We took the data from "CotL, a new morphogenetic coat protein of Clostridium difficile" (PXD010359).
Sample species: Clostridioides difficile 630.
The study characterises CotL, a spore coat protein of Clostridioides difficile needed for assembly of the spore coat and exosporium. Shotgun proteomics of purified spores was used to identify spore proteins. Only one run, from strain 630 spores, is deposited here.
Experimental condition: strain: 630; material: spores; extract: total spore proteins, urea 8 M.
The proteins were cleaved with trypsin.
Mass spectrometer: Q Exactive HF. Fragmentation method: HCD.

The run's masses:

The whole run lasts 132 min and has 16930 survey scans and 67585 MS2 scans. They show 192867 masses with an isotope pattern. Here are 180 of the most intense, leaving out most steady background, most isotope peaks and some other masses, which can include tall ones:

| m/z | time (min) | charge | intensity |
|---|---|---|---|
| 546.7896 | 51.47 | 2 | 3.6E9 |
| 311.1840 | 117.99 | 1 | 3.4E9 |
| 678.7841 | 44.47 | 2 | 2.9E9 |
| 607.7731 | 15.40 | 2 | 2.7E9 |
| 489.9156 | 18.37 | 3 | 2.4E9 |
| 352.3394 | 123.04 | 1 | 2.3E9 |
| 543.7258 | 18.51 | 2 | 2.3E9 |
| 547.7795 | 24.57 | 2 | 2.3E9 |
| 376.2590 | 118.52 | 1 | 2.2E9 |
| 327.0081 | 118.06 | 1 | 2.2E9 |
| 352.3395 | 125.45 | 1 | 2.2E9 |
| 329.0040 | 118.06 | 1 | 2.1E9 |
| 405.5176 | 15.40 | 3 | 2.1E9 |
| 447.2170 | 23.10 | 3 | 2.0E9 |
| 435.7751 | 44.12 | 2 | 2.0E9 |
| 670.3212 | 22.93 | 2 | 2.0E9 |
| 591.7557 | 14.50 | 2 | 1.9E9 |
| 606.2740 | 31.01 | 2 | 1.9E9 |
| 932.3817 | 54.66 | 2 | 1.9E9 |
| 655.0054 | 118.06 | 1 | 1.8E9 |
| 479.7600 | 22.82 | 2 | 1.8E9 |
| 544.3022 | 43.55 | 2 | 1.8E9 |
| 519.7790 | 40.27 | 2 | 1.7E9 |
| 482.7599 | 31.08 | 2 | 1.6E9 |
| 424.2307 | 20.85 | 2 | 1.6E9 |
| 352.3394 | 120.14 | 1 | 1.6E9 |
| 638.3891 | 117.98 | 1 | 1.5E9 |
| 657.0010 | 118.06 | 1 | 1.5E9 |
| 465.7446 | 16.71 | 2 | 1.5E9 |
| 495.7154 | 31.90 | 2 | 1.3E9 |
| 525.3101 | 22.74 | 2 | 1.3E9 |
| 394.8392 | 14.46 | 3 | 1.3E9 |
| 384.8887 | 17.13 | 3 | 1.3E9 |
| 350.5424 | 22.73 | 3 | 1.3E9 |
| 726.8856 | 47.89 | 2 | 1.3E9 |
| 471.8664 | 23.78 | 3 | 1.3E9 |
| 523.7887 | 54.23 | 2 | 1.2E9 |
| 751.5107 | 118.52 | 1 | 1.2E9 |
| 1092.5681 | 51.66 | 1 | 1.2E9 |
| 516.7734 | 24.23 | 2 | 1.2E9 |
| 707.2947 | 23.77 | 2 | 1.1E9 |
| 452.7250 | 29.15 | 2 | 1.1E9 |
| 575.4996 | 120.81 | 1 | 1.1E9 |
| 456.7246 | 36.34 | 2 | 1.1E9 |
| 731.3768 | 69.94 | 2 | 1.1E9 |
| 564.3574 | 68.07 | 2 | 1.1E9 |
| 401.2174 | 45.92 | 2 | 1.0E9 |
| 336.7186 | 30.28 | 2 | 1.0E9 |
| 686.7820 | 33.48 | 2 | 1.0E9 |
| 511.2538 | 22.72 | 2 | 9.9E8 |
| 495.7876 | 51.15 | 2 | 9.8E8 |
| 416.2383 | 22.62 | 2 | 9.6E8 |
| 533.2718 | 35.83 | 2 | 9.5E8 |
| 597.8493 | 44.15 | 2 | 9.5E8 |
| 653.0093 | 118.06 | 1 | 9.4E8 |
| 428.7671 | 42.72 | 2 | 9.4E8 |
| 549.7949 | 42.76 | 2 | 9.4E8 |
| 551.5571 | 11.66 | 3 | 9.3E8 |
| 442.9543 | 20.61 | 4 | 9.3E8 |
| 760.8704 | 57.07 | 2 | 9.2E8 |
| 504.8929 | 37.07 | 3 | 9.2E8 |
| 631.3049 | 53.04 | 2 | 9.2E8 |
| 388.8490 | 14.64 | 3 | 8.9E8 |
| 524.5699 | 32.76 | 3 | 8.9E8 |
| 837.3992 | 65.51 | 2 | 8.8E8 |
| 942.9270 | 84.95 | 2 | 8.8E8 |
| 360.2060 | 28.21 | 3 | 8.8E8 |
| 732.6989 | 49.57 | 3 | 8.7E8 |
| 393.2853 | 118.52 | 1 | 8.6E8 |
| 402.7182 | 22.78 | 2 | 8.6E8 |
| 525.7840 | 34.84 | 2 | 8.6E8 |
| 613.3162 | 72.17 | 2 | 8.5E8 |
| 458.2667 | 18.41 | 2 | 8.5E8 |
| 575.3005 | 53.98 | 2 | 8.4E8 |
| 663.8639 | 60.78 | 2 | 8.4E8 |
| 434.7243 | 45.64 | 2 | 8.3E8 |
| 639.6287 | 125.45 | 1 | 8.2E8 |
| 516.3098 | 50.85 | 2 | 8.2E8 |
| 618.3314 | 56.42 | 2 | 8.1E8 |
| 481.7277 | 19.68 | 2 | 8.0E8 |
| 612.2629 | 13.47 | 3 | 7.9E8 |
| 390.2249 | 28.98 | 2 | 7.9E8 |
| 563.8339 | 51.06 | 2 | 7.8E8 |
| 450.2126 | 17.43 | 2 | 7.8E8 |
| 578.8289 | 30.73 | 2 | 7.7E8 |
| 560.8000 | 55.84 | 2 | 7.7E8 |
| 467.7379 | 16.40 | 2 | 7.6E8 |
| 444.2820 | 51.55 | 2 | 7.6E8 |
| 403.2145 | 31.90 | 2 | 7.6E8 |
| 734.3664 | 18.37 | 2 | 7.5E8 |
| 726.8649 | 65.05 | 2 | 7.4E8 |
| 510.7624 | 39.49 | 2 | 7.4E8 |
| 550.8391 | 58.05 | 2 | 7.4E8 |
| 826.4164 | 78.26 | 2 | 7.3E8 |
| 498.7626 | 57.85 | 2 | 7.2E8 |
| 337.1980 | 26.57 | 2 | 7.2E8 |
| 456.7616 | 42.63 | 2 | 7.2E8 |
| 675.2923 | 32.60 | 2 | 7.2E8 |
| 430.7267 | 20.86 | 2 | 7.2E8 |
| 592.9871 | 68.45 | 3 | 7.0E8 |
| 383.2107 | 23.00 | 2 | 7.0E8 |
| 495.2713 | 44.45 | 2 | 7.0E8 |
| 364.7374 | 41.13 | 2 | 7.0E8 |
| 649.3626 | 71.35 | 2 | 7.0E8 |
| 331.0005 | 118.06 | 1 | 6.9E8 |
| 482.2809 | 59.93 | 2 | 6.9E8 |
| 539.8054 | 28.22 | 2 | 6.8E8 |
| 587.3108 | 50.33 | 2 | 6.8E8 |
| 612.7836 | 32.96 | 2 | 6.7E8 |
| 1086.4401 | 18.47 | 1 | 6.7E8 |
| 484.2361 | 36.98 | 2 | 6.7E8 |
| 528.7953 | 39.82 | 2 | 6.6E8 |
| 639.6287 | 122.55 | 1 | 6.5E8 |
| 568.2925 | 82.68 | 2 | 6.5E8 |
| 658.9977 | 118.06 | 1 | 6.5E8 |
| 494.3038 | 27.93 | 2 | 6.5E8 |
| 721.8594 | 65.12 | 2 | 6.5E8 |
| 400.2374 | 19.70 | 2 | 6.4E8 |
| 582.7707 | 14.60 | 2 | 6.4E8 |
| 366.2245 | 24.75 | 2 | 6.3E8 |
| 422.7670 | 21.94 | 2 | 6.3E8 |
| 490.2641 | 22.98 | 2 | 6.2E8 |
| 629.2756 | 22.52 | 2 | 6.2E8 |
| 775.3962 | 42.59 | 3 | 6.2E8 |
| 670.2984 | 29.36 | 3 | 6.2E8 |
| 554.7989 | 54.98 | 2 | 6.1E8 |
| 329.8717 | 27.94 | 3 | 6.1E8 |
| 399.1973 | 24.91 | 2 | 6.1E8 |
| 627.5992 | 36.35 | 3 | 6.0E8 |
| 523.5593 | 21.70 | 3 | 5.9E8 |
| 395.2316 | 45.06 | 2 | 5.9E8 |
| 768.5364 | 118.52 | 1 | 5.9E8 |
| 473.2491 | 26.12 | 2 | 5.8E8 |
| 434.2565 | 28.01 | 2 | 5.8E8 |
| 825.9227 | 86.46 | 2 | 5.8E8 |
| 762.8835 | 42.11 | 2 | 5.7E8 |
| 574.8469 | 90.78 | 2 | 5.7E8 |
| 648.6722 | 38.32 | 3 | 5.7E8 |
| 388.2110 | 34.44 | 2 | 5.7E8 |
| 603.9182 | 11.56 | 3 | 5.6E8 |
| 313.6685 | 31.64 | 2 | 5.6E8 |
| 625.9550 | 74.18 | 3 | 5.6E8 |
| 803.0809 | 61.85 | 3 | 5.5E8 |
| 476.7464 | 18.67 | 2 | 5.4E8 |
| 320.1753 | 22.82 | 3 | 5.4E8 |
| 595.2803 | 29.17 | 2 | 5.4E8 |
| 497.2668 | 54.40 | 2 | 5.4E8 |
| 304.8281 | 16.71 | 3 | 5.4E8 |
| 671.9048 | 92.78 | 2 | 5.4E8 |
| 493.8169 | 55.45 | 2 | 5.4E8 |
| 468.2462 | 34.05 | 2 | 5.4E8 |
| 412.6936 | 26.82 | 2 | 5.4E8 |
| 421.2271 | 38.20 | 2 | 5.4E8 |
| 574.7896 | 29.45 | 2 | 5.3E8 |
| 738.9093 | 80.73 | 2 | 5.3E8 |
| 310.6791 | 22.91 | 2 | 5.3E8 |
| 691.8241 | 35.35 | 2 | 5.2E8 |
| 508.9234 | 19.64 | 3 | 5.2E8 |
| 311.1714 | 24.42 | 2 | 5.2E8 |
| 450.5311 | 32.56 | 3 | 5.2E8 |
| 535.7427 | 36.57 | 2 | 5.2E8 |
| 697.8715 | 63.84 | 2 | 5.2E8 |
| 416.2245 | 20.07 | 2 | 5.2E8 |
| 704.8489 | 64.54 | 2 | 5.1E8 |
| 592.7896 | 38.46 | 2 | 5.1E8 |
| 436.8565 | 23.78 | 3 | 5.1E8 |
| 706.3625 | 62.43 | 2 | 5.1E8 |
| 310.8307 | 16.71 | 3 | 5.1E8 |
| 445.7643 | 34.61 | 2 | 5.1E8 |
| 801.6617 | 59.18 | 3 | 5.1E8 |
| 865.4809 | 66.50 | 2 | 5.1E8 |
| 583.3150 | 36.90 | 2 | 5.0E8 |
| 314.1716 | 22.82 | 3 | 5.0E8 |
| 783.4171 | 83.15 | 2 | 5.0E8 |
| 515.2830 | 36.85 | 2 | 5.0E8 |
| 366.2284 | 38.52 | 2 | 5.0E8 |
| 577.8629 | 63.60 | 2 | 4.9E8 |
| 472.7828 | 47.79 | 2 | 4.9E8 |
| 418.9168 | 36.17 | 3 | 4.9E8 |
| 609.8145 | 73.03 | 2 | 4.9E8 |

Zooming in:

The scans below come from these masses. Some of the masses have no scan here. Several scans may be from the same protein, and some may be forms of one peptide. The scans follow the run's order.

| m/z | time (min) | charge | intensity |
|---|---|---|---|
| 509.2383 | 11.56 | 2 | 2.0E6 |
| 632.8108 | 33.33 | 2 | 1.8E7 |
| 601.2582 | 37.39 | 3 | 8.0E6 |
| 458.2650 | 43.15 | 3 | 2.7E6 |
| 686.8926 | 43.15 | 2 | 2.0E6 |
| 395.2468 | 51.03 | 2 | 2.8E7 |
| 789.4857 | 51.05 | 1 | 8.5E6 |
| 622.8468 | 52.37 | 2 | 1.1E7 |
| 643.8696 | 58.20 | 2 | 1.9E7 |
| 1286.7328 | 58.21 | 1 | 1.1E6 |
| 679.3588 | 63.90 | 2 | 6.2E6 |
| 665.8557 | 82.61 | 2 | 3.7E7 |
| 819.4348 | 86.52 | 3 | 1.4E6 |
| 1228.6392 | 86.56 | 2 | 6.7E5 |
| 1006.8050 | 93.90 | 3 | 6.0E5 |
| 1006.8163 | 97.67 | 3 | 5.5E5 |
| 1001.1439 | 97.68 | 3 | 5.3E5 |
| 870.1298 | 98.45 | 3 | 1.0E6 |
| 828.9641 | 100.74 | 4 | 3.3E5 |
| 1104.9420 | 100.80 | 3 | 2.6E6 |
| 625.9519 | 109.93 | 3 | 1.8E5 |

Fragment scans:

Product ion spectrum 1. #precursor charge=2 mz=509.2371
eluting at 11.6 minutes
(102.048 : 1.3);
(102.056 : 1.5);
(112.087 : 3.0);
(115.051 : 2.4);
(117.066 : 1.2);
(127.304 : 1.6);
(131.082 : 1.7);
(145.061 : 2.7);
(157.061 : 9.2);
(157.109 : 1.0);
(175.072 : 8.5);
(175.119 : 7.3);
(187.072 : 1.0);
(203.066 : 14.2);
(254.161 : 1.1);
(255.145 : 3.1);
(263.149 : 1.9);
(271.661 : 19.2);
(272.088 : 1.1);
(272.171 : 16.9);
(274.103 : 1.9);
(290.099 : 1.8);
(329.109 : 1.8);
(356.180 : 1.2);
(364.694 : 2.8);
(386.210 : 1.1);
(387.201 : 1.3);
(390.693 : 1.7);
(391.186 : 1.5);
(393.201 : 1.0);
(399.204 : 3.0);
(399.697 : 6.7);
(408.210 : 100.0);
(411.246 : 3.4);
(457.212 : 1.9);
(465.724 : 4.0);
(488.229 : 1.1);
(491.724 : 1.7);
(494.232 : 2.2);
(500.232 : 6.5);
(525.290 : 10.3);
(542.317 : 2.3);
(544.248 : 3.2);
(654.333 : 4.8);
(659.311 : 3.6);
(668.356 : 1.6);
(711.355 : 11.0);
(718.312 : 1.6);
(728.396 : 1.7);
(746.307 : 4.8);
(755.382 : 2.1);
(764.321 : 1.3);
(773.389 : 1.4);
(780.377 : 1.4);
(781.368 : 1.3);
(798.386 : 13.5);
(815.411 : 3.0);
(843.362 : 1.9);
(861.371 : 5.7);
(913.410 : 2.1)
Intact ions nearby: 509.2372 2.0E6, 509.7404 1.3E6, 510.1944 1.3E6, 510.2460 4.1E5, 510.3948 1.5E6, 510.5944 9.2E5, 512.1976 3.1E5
What each peak is: nothing assigned
Likeliest peptide: unassigned

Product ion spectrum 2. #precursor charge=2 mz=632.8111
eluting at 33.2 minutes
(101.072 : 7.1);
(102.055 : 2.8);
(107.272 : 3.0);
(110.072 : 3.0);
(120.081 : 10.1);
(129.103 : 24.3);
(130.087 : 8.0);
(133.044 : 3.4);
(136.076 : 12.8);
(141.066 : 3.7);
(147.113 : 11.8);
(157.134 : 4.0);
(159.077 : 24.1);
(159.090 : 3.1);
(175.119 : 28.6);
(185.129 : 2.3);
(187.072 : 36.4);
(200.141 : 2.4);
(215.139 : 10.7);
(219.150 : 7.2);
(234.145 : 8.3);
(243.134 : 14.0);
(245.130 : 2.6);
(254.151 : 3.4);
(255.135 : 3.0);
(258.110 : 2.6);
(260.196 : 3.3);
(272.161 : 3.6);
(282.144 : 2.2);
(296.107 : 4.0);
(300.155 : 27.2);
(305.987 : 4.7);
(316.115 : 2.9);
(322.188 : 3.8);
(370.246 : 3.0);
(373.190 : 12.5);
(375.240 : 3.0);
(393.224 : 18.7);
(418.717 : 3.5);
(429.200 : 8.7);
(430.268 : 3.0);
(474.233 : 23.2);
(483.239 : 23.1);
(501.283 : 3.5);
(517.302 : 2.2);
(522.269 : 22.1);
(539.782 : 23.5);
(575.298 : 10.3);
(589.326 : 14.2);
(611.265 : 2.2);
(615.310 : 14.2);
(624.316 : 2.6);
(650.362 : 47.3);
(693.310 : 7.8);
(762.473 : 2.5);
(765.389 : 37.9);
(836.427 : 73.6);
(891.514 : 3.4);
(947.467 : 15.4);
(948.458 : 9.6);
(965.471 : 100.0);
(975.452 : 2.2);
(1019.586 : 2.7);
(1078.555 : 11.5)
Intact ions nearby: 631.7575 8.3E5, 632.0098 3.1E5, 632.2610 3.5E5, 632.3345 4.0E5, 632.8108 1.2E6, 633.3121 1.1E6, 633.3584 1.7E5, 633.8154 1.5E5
What each peak is: y1 +R at 175.119 | y2 +F at 322.188 | y3 +A at 393.224 | y4 +E at 522.269 | y5 +K at 650.362 | y6 +D at 765.389 | y7 +A at 836.427 | y7^2+ at 418.717 | y8 +E at 965.471 | y8^2+ at 483.239 | y9 +I at 1078.555 | y9^2+ at 539.782 | y10^2+ +A at 575.298 | b2 +DA at 187.072 | b3 +I at 300.155 | b4 +E at 429.200 | y8-18 at 947.467 | y8-18^2+ at 474.233 | b3-18 at 282.144 | a2 at 159.077 | a3 at 272.161 | AI-28 internal at 157.134 | AI internal at 185.129 | IE-28 internal at 215.139 | IE internal at 243.134 | EAD internal at 316.115 | Imm-E at 102.055 | Imm-F at 120.081
Likeliest peptide: DAIEADKEAFR 99%

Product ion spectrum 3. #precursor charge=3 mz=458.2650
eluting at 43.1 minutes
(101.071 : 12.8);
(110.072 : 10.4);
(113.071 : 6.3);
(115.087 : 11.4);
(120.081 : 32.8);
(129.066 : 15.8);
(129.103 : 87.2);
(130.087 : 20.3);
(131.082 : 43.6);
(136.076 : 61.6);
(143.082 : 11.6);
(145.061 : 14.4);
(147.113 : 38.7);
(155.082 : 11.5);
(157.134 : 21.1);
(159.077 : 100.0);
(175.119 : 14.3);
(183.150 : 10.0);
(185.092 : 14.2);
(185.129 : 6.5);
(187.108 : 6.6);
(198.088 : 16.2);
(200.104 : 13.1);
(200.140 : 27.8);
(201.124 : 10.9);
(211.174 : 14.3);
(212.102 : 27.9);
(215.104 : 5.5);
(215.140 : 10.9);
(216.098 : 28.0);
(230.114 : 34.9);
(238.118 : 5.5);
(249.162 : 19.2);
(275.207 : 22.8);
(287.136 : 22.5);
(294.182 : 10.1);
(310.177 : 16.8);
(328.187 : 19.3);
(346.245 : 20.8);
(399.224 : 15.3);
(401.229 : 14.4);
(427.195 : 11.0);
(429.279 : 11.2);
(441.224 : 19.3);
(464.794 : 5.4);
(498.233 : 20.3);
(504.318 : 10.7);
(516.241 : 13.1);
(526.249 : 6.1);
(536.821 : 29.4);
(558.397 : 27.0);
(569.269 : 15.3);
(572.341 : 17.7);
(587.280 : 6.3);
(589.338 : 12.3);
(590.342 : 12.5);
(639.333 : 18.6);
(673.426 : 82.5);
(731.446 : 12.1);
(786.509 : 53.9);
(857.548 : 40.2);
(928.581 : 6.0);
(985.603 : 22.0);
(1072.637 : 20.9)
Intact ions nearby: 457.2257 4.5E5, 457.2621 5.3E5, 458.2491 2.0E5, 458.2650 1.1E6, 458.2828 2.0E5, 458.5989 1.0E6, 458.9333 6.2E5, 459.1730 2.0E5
What each peak is: y1 +K at 147.113 | y2 +K at 275.207 | y3 +A at 346.245 | y5 +VL at 558.397 | y6 +D at 673.426 | y7 +I at 786.509 | y8 +A at 857.548 | y8^2+ at 429.279 | y9 +A at 928.581 | y9^2+ at 464.794 | y10 +G at 985.603 | y11 +S at 1072.637 | y11^2+ at 536.821 | y12^2+ +A at 572.341 | b2 +TG at 159.077 | b3 +A at 230.114 | b7 at 516.241 | b8 +A at 587.280 | y1-18 at 129.103 | y1-17 at 130.087 | b3-18 at 212.102 | b6-18 at 427.195 | b7-18 at 498.233 | b8-18 at 569.269 | a2 at 131.082 | GA-28 internal at 101.071 | AA-28 internal at 115.087 | GA internal at 129.066 | AA internal at 143.082 | SG internal at 145.061 | AI-28 internal at 157.134 | AI internal at 185.129 | DV-28 internal at 187.108 | ASG-18 internal at 198.088 | GAA internal at 200.104 | AK internal at 200.140 | DV internal at 215.104 | ASG internal at 216.098 | GAAS internal at 287.136 | IDV internal at 328.187 | AIDV internal at 399.224
Likeliest peptide: TGAASGAAIDVLAKK 99%

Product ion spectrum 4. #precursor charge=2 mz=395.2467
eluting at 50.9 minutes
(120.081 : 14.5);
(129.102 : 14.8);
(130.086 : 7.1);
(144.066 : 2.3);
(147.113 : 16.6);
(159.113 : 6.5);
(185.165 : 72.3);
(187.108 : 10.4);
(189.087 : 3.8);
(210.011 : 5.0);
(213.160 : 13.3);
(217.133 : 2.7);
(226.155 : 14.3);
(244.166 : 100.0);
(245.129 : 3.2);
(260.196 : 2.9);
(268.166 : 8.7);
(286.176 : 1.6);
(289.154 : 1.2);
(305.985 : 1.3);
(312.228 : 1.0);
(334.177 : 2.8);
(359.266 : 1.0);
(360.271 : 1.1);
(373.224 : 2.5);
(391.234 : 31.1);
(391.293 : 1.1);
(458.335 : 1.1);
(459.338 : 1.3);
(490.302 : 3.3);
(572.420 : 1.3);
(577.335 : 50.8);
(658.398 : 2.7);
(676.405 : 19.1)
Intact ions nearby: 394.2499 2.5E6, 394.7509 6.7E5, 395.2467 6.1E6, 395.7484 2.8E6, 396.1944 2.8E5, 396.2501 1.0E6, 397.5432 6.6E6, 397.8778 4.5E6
What each peak is: y1 +K at 147.113 | y2 +P at 244.166 | y3 +F at 391.234 | y4 +V at 490.302 | y5 +S at 577.335 | y6 +V at 676.405 | b2 +IV at 213.160 | y1-18 at 129.102 | y1-17 at 130.086 | y2-18 at 226.155 | y3-18 at 373.224 | y6-18 at 658.398 | a2 at 185.165 | VS-28 internal at 159.113 | VS internal at 187.108 | FP-28 internal at 217.133 | FP internal at 245.129 | VSV-18 internal at 268.166 | VSV internal at 286.176 | SVF internal at 334.177 | Imm-F at 120.081
Likeliest peptide: IVSVFPK 99%

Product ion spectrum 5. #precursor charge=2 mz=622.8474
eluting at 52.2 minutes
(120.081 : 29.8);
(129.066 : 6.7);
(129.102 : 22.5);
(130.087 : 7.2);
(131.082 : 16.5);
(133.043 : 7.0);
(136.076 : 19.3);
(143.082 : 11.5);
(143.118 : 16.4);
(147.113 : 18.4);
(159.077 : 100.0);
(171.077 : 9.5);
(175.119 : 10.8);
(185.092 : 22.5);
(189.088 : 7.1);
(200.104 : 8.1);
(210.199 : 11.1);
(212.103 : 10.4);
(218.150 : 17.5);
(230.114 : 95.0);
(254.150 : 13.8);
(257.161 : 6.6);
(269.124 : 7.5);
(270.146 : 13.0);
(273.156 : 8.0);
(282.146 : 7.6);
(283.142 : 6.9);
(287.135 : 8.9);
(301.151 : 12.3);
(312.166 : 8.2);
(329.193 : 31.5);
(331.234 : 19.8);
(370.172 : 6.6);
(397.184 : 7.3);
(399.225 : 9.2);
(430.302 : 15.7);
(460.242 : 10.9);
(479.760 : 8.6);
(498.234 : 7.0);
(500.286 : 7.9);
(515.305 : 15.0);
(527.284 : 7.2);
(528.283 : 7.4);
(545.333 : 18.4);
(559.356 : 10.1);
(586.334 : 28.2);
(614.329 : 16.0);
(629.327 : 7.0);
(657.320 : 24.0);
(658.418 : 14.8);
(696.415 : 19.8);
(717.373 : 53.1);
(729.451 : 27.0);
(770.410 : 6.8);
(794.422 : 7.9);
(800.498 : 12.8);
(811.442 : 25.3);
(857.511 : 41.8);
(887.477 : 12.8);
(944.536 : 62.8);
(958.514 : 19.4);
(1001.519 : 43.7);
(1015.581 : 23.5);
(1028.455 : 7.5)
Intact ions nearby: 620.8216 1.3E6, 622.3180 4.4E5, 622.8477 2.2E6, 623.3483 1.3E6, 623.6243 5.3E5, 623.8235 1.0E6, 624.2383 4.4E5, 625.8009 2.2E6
Against scan 3, the neutral mass is about 128.09 Da lighter. Shared peaks include scan 3's b2, b3 and y1. Moved by the same mass: that scan's y3 to 218.150 (y2 here), y5 to 430.302 (y4 here), y6 to 545.333 (y5 here), y7 to 658.418 (y6 here), y8 to 729.451 (y7 here).
What each peak is: y1 +K at 147.113 | y2 +A at 218.150 | y3 +L at 331.234 | y4 +V at 430.302 | y5 +D at 545.333 | y6 +I at 658.418 | y7 +A at 729.451 | y9 +GA at 857.511 | y10 +S at 944.536 | y11 +A at 1015.581 | b2 +TG at 159.077 | b3 +A at 230.114 | b4 +A at 301.151 | y1-18 at 129.102 | y1-17 at 130.087 | b3-18 at 212.103 | b4-18 at 283.142 | b5-18 at 370.172 | b7-18 at 498.234 | a2 at 131.082 | a4 at 273.156 | p-17^2+ at 614.329 | GA internal at 129.066 | AA internal at 143.082 | GAA internal at 200.104 | GAAS internal at 287.135 | AIDV internal at 399.225
Likeliest peptide: TGAASGAAIDVLAK 99%

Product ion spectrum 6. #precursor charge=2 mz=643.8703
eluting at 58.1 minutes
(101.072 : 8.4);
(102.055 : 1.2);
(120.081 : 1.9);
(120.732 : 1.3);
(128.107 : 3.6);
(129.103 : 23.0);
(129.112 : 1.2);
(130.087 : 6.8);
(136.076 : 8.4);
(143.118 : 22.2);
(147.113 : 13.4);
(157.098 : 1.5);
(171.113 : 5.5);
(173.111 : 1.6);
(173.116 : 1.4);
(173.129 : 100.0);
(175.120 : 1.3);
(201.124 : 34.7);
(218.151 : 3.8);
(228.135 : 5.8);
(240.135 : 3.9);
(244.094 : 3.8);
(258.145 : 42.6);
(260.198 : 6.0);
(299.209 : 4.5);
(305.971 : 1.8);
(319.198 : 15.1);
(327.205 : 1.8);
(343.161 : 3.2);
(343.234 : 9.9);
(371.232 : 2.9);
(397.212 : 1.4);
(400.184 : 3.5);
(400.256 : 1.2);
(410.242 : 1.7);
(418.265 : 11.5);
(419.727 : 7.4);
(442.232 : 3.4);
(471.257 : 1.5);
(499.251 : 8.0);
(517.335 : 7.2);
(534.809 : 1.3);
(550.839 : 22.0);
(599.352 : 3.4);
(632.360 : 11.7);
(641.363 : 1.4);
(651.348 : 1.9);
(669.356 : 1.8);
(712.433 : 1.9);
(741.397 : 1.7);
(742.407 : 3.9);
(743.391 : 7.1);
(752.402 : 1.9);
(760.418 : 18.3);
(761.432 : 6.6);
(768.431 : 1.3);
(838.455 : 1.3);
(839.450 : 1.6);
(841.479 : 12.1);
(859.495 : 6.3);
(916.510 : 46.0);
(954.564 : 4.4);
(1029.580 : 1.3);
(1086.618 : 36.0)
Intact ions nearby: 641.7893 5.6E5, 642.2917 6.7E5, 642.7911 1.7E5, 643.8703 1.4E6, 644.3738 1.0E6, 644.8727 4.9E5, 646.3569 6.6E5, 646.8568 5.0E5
What each peak is: y1 +K at 147.113 | y2 +A at 218.151 | y3 +T at 319.198 | y4 +V at 418.265 | y5 +V at 517.335 | y6 +D at 632.360 | y7 +Q at 760.418 | y8 +V at 859.495 | y9 +G at 916.510 | y11 +GI at 1086.618 | b2 +TV at 201.124 | b3 +G at 258.145 | b4 +I at 371.232 | y1-18 at 129.103 | y1-17 at 130.087 | y4-18 at 400.256 | y7-18 at 742.407 | y7-17 at 743.391 | y8-18 at 841.479 | y11-18^2+ at 534.809 | b3-18 at 240.135 | b5-18 at 410.242 | b8-18 at 752.402 | a2 at 173.129 | a4 at 343.234 | GI-28 internal at 143.118 | VG internal at 157.098 | GI internal at 171.113 | VQ internal at 228.135 | QD internal at 244.094 | VGIG internal at 327.205 | VQD internal at 343.161 | GVQD internal at 400.184 | VQDV internal at 442.232 | Imm-Q at 101.072
Likeliest peptide: TVGIGVQDVVTAK 99%

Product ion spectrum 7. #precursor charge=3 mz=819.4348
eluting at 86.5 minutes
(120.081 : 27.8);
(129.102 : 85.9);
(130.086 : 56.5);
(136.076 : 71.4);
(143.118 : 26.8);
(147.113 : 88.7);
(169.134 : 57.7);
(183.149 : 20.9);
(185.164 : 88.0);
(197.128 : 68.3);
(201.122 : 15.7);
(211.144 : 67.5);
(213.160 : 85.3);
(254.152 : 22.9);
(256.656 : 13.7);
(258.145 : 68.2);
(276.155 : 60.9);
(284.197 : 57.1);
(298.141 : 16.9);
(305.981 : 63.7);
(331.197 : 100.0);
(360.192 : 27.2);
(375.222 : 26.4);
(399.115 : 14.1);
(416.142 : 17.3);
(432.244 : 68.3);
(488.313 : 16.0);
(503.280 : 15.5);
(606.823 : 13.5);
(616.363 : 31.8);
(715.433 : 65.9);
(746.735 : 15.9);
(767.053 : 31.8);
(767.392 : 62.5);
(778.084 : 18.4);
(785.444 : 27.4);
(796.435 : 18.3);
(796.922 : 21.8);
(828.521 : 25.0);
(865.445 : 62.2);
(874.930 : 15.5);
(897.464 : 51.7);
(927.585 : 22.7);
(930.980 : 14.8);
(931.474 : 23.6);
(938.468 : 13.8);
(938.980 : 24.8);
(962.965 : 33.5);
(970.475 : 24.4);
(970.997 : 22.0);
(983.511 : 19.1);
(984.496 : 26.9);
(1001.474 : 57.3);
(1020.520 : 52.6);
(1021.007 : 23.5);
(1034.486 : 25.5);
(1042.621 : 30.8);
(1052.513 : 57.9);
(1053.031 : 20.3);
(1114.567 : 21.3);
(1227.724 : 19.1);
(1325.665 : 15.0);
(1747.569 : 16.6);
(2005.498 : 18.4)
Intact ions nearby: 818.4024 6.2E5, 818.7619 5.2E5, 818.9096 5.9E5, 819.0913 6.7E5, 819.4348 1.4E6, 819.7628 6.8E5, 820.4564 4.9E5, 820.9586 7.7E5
What each peak is: y1 +K at 147.113 | y3 +PS at 331.197 | y4 +T at 432.244 | y5 +A at 503.280 | y6 +L at 616.363 | y7 +V at 715.433 | y8 +I at 828.521 | y9 +V at 927.585 | y10 +D at 1042.621 | b2 +IV at 213.160 | b3 +A at 284.197 | b10 at 1001.474 | b11 +I at 1114.567 | y1-18 at 129.102 | y1-17 at 130.086 | a2 at 185.164 | DNAD internal at 416.142
Likeliest peptide: IVAVESSDEAIDNADVIVLATPSK 60%; IVAVESSDEAINNADVIVLATPSK selected as M+1 30%
More than one sequence is compatible with the scan.

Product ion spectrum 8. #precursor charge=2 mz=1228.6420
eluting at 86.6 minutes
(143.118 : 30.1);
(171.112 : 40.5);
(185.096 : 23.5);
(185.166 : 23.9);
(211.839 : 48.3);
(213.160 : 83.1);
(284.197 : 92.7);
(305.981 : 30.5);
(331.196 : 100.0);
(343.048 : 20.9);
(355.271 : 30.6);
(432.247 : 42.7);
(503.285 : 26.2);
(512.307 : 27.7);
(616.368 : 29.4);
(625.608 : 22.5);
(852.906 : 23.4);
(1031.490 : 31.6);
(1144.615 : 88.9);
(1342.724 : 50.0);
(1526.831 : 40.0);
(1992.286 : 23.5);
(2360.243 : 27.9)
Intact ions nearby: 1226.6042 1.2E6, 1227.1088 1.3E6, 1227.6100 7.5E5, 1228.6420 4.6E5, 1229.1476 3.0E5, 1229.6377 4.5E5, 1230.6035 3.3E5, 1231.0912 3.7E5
What each peak is: y3 +PSK at 331.196 | y4 +T at 432.247 | y5 +A at 503.285 | y6 +L at 616.368 | y13 at 1342.724 | y15 +AI at 1526.831 | b2 +IV at 213.160 | b3 +A at 284.197 | b5 +VE at 512.307 | a2 at 185.166 | VA-28 internal at 143.118 | VA internal at 171.112
Likeliest peptide: IVAVESSDEAIDNADVIVLATPSK 90%

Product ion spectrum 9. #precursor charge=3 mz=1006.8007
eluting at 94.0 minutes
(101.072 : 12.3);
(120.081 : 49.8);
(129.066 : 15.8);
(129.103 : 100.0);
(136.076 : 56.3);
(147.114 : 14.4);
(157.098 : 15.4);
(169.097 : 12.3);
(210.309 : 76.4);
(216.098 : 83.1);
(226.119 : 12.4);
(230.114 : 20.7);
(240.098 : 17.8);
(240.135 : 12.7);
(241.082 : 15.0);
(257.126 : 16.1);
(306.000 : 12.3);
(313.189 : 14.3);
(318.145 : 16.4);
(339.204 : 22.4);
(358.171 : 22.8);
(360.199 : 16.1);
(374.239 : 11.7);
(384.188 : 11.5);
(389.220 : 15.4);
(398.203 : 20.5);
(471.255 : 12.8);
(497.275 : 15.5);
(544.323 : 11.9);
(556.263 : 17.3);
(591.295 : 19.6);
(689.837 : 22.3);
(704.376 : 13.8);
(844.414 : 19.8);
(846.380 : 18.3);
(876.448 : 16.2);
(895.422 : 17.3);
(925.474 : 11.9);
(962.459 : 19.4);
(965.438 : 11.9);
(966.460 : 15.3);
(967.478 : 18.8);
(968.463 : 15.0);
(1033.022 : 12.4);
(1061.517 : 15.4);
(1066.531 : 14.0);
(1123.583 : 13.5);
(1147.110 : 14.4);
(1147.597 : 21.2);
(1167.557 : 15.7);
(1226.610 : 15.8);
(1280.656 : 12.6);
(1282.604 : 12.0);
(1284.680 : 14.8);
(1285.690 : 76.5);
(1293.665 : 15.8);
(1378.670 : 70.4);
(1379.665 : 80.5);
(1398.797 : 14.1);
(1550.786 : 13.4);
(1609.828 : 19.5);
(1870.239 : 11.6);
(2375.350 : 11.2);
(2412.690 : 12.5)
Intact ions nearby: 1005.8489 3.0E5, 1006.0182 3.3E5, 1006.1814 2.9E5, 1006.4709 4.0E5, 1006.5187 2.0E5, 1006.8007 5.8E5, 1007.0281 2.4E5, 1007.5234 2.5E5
What each peak is: y1 +K at 147.114 | y4 +GGI at 374.239 | y6 +GC[+57.0215] at 591.295 | y7 +L at 704.376 | y9 +EE at 962.459 | y10 +V at 1061.517 | y13 +PGY at 1378.670 | y13^2+ at 689.837 | b2 +TN at 216.098 | y1-18 at 129.103 | b4-18 at 398.203 | b5-18 at 497.275 | PGY internal at 318.145 | Imm-F at 120.081 | Imm-Y at 136.076 | y13 isotope at 1379.665
Likeliest peptide: TNISVPSQ[+0.9840]DASM[+15.9949]LFMPGYVEELGC[+57.0215]GGIK selected as M+1 55%; TNISVPSQDASMLFM[+15.9949]PGYVEELGC[+57.0215]GGIK selected as M+2 20%; TNISVPSQDASM[+15.9949]LFMPGYVEELGC[+57.0215]GGIK selected as M+2 15%

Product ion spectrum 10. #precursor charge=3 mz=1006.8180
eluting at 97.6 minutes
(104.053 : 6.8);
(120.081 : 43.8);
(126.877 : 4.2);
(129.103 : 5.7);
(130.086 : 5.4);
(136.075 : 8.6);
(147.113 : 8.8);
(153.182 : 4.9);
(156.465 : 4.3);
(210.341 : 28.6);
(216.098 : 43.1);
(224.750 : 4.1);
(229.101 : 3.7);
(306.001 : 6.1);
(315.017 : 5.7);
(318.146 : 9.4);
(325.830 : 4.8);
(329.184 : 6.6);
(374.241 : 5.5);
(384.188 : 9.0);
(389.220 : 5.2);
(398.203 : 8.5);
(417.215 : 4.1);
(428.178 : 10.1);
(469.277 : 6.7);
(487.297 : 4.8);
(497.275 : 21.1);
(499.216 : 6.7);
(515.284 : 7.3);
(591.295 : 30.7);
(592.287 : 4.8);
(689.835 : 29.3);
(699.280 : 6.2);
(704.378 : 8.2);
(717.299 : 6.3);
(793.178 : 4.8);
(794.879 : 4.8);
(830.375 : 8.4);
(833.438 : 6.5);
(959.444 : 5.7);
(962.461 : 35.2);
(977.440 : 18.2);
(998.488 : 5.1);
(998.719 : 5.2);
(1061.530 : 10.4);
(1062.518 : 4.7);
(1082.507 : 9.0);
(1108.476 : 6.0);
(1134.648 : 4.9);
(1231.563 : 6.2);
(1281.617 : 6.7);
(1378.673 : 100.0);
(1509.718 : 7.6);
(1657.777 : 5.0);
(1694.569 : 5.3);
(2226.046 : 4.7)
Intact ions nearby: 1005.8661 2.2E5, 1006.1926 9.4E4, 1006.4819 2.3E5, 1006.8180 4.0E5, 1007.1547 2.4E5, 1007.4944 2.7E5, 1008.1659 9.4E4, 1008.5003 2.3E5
What each peak is: y1 +K at 147.113 | y4 +GGI at 374.241 | y6 +GC[+57.0215] at 591.295 | y7 +L at 704.378 | y8^2+ +E at 417.215 | y9 +E at 962.461 | y10 +V at 1061.530 | y12 +GY at 1281.617 | y13 +P at 1378.673 | y13^2+ at 689.835 | b2 +TN at 216.098 | b3 +I at 329.184 | b5 +SV at 515.284 | b12 at 1231.563 | y1-18 at 129.103 | y1-17 at 130.086 | b4-18 at 398.203 | b5-18 at 497.275 | b11-18 at 1082.507 | PGY internal at 318.146 | PSQD internal at 428.178 | PSQDA internal at 499.216 | Imm-M at 104.053 | Imm-F at 120.081 | Imm-Y at 136.075
Likeliest peptide: TNISVPSQDASMLFM[+15.9949]PGYVEELGC[+57.0215]GGIK selected as M+2 55%; TNISVPSQDASM[+15.9949]LFMPGYVEELGC[+57.0215]GGIK selected as M+2 35%
Too few site-determining ions to place the modification firmly.

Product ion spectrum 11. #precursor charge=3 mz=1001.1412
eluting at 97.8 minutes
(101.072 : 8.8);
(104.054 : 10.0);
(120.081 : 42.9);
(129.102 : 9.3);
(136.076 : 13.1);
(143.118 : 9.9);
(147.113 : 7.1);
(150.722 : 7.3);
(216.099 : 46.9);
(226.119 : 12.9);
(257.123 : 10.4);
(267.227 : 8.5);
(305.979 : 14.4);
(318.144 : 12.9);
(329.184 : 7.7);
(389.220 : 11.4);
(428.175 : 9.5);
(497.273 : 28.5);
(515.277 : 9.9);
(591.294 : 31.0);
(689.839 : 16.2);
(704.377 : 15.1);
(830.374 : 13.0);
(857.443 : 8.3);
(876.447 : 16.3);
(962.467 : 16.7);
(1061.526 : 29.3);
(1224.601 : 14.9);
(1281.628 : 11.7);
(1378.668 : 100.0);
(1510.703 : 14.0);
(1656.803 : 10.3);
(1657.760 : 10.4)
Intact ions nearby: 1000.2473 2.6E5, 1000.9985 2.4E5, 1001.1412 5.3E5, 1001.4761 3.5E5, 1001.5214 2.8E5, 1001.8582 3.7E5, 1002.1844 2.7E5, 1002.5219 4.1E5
What each peak is: y1 +K at 147.113 | y6 at 591.294 | y7 +L at 704.377 | y9 +EE at 962.467 | y10 +V at 1061.526 | y11 +Y at 1224.601 | y12 +G at 1281.628 | y13 +P at 1378.668 | y13^2+ at 689.839 | y15 +FM at 1656.803 | b2 +TN at 216.099 | b3 +I at 329.184 | b5 +SV at 515.277 | y1-18 at 129.102 | b5-18 at 497.273 | PGY internal at 318.144 | Imm-Q at 101.072 | Imm-M at 104.054 | Imm-F at 120.081 | Imm-Y at 136.076
Likeliest peptide: TNISVPSQDASMLFMPGYVEELGC[+57.0215]GGIK selected as M+1 85%

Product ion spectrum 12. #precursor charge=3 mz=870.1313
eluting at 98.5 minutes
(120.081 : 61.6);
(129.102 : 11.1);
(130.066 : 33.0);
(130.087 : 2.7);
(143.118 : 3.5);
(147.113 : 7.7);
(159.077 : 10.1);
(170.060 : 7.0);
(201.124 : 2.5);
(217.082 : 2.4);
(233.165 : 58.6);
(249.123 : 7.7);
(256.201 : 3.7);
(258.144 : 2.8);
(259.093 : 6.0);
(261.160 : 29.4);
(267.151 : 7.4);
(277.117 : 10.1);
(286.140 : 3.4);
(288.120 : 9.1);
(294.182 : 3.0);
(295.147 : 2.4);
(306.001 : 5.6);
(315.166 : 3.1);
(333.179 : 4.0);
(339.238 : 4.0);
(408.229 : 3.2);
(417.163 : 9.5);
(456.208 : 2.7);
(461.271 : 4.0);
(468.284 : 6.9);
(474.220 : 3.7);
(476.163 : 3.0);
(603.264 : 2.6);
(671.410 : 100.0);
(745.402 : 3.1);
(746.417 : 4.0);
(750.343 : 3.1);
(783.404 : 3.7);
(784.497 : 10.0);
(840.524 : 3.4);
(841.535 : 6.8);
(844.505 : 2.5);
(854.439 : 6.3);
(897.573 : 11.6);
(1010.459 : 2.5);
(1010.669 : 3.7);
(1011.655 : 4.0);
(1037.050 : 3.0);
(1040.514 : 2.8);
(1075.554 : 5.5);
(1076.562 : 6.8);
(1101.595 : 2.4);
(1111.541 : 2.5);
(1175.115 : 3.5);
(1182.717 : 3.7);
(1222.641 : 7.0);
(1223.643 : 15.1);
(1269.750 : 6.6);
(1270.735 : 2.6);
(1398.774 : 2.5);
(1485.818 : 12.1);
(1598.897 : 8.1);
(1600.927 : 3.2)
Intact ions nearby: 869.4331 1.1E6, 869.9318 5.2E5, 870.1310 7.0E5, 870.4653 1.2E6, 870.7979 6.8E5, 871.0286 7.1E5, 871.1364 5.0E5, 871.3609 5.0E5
What each peak is: y1 +K at 147.113 | y3 +EG at 333.179 | y4 +K at 461.271 | y6 +PL at 671.410 | y7 +I at 784.497 | y8 +L at 897.573 | y9 +I at 1010.669 | y11 +GD at 1182.717 | y12 +S at 1269.750 | y13 +E at 1398.774 | y14 +S at 1485.818 | y15 +L at 1598.897 | b2 +IF at 261.160 | b3 +F at 408.229 | y1-18 at 129.102 | y1-17 at 130.087 | y3-18 at 315.166 | b23-18^2+ at 1222.641 | a2 at 233.165 | LS internal at 201.124 | ES internal at 217.082 | FE-28 internal at 249.123 | KE internal at 258.144 | FF-28 internal at 267.151 | FE internal at 277.117 | DAV internal at 286.140 | TDA internal at 288.120 | FF internal at 295.147 | PLK internal at 339.238 | PLKE internal at 468.284 | Imm-F at 120.081
Likeliest peptide: IFFESTDAVLSESGDILIPLKEGK 99%

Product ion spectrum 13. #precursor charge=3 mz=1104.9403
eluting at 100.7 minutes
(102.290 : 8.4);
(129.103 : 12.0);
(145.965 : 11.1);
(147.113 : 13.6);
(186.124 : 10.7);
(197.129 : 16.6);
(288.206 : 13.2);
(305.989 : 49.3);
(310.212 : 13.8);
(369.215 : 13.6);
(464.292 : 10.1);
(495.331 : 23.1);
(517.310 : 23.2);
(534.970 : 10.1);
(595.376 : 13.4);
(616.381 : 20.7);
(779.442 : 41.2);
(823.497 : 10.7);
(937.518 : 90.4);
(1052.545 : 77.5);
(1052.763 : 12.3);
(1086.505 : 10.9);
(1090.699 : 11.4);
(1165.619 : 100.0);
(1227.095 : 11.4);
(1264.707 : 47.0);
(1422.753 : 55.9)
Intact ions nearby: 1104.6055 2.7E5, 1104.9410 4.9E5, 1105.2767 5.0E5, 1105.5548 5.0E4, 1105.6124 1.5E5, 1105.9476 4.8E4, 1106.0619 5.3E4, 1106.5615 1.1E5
What each peak is: y2 +IR at 288.206 | y4 +TQ at 517.310 | y5 +V at 616.381 | y6 +Y at 779.442 | y8 +GT at 937.518 | y9 +D at 1052.545 | y10 +L at 1165.619 | y11 +V at 1264.707 | y13 +SA at 1422.753 | b2 +GK at 186.124 | b5 +PVI at 495.331 | PV internal at 197.129 | PVI internal at 310.212 | PATV internal at 369.215
Likeliest peptide: GKPVIPATVLLLDGETGEVSAVLDGTYVTQIR selected as M+1 90%

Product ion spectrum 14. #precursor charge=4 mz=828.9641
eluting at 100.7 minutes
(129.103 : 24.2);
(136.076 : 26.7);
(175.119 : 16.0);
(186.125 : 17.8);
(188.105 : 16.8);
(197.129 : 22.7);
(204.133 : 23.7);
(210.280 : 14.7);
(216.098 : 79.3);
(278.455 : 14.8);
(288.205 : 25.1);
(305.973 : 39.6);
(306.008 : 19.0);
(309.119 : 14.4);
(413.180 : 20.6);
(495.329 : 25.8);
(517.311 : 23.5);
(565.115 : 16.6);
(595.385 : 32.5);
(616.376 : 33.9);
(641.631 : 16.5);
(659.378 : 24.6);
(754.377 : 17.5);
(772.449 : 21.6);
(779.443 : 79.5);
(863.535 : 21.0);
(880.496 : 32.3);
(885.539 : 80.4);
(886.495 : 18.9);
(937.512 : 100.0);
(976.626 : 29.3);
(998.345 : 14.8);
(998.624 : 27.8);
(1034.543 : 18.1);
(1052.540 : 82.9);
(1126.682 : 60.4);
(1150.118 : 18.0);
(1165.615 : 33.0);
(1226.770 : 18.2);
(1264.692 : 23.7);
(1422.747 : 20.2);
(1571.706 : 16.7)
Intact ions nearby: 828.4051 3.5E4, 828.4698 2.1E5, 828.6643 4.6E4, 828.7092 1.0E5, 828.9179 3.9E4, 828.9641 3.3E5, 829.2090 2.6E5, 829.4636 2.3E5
What each peak is: y1 +R at 175.119 | y2 +I at 288.205 | y4 +TQ at 517.311 | y5 +V at 616.376 | y6 +Y at 779.443 | y7 +T at 880.496 | y8 +G at 937.512 | y9 +D at 1052.540 | y10 +L at 1165.615 | y11 +V at 1264.692 | y13 +SA at 1422.747 | b2 +GK at 186.125 | b5 +PVI at 495.329 | b9 at 863.535 | b10 +L at 976.626 | y9-18 at 1034.543 | PV internal at 197.129 | PATVLL internal at 595.385 | Imm-Y at 136.076
Likeliest peptide: GKPVIPATVLLLDGETGEVSAVLDGTYVTQIR selected as M+1 90%

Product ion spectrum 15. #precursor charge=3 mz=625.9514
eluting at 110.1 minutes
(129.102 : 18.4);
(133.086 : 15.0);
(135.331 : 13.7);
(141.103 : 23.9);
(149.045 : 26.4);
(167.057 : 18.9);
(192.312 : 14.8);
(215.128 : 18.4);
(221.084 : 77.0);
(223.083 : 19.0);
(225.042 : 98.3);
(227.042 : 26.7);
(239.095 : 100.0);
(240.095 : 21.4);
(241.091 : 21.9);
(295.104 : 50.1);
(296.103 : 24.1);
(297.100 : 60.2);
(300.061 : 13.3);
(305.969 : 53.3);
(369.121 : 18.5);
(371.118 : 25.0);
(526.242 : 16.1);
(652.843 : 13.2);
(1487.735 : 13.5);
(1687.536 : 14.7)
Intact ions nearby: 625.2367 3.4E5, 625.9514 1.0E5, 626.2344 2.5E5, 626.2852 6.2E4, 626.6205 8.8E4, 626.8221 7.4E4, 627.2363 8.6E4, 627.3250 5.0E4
What each peak is: nothing assigned
Likeliest peptide: no reliable match

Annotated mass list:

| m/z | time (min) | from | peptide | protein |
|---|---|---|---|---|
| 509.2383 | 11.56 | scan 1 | not assigned | - |
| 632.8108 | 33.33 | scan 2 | DAIEADKEAFR | Ornithine cyclodeaminase (Q188Y6) |
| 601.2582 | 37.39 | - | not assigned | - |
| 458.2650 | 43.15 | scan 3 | TGAASGAAIDVLAKK | Ornithine cyclodeaminase (Q188Y6) |
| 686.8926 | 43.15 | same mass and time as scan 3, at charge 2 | TGAASGAAIDVLAKK | Ornithine cyclodeaminase (Q188Y6) |
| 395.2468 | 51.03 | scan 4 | IVSVFPK | Ornithine cyclodeaminase (Q188Y6) |
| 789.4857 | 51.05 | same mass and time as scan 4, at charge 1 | IVSVFPK | Ornithine cyclodeaminase (Q188Y6) |
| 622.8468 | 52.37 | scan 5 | TGAASGAAIDVLAK | Ornithine cyclodeaminase (Q188Y6) |
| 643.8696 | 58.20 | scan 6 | TVGIGVQDVVTAK | Ornithine cyclodeaminase (Q188Y6) |
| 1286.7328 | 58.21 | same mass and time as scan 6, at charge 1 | TVGIGVQDVVTAK | Ornithine cyclodeaminase (Q188Y6) |
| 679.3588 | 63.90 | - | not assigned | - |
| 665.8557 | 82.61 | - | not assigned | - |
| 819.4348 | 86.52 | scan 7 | IVAVESSDEAIDNADVIVLATPSK (uncertain) | Ornithine cyclodeaminase (Q188Y6), if the peptide is right |
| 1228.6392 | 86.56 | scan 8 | IVAVESSDEAIDNADVIVLATPSK | Ornithine cyclodeaminase (Q188Y6) |
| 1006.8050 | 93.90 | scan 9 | TNISVPSQ[+0.9840]DASM[+15.9949]LFMPGYVEELGC[+57.0215]GGIK selected as M+1 (modification uncertain) | Ornithine cyclodeaminase (Q188Y6) |
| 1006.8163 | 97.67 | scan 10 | TNISVPSQDASMLFM[+15.9949]PGYVEELGC[+57.0215]GGIK selected as M+2 (site uncertain) | Ornithine cyclodeaminase (Q188Y6) |
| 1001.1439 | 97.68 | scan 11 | TNISVPSQDASMLFMPGYVEELGC[+57.0215]GGIK selected as M+1 | Ornithine cyclodeaminase (Q188Y6) |
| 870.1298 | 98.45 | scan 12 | IFFESTDAVLSESGDILIPLKEGK | Ornithine cyclodeaminase (Q188Y6) |
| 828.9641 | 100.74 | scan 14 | GKPVIPATVLLLDGETGEVSAVLDGTYVTQIR selected as M+1 | Ornithine cyclodeaminase (Q188Y6) |
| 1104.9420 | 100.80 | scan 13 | GKPVIPATVLLLDGETGEVSAVLDGTYVTQIR selected as M+1 | Ornithine cyclodeaminase (Q188Y6) |
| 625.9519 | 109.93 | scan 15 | not assigned | - |

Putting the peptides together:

- Scans 2, 3, 4, 5, 6, 8, 9, 10, 11, 12, 13 and 14: 9 peptides of Ornithine cyclodeaminase (CD630_05440, Q188Y6). These scans cover residues 17-27, 40-74, 79-125, 183-206, 245-268 and 300-312 of its 329 residues. Scan 7 may belong here too.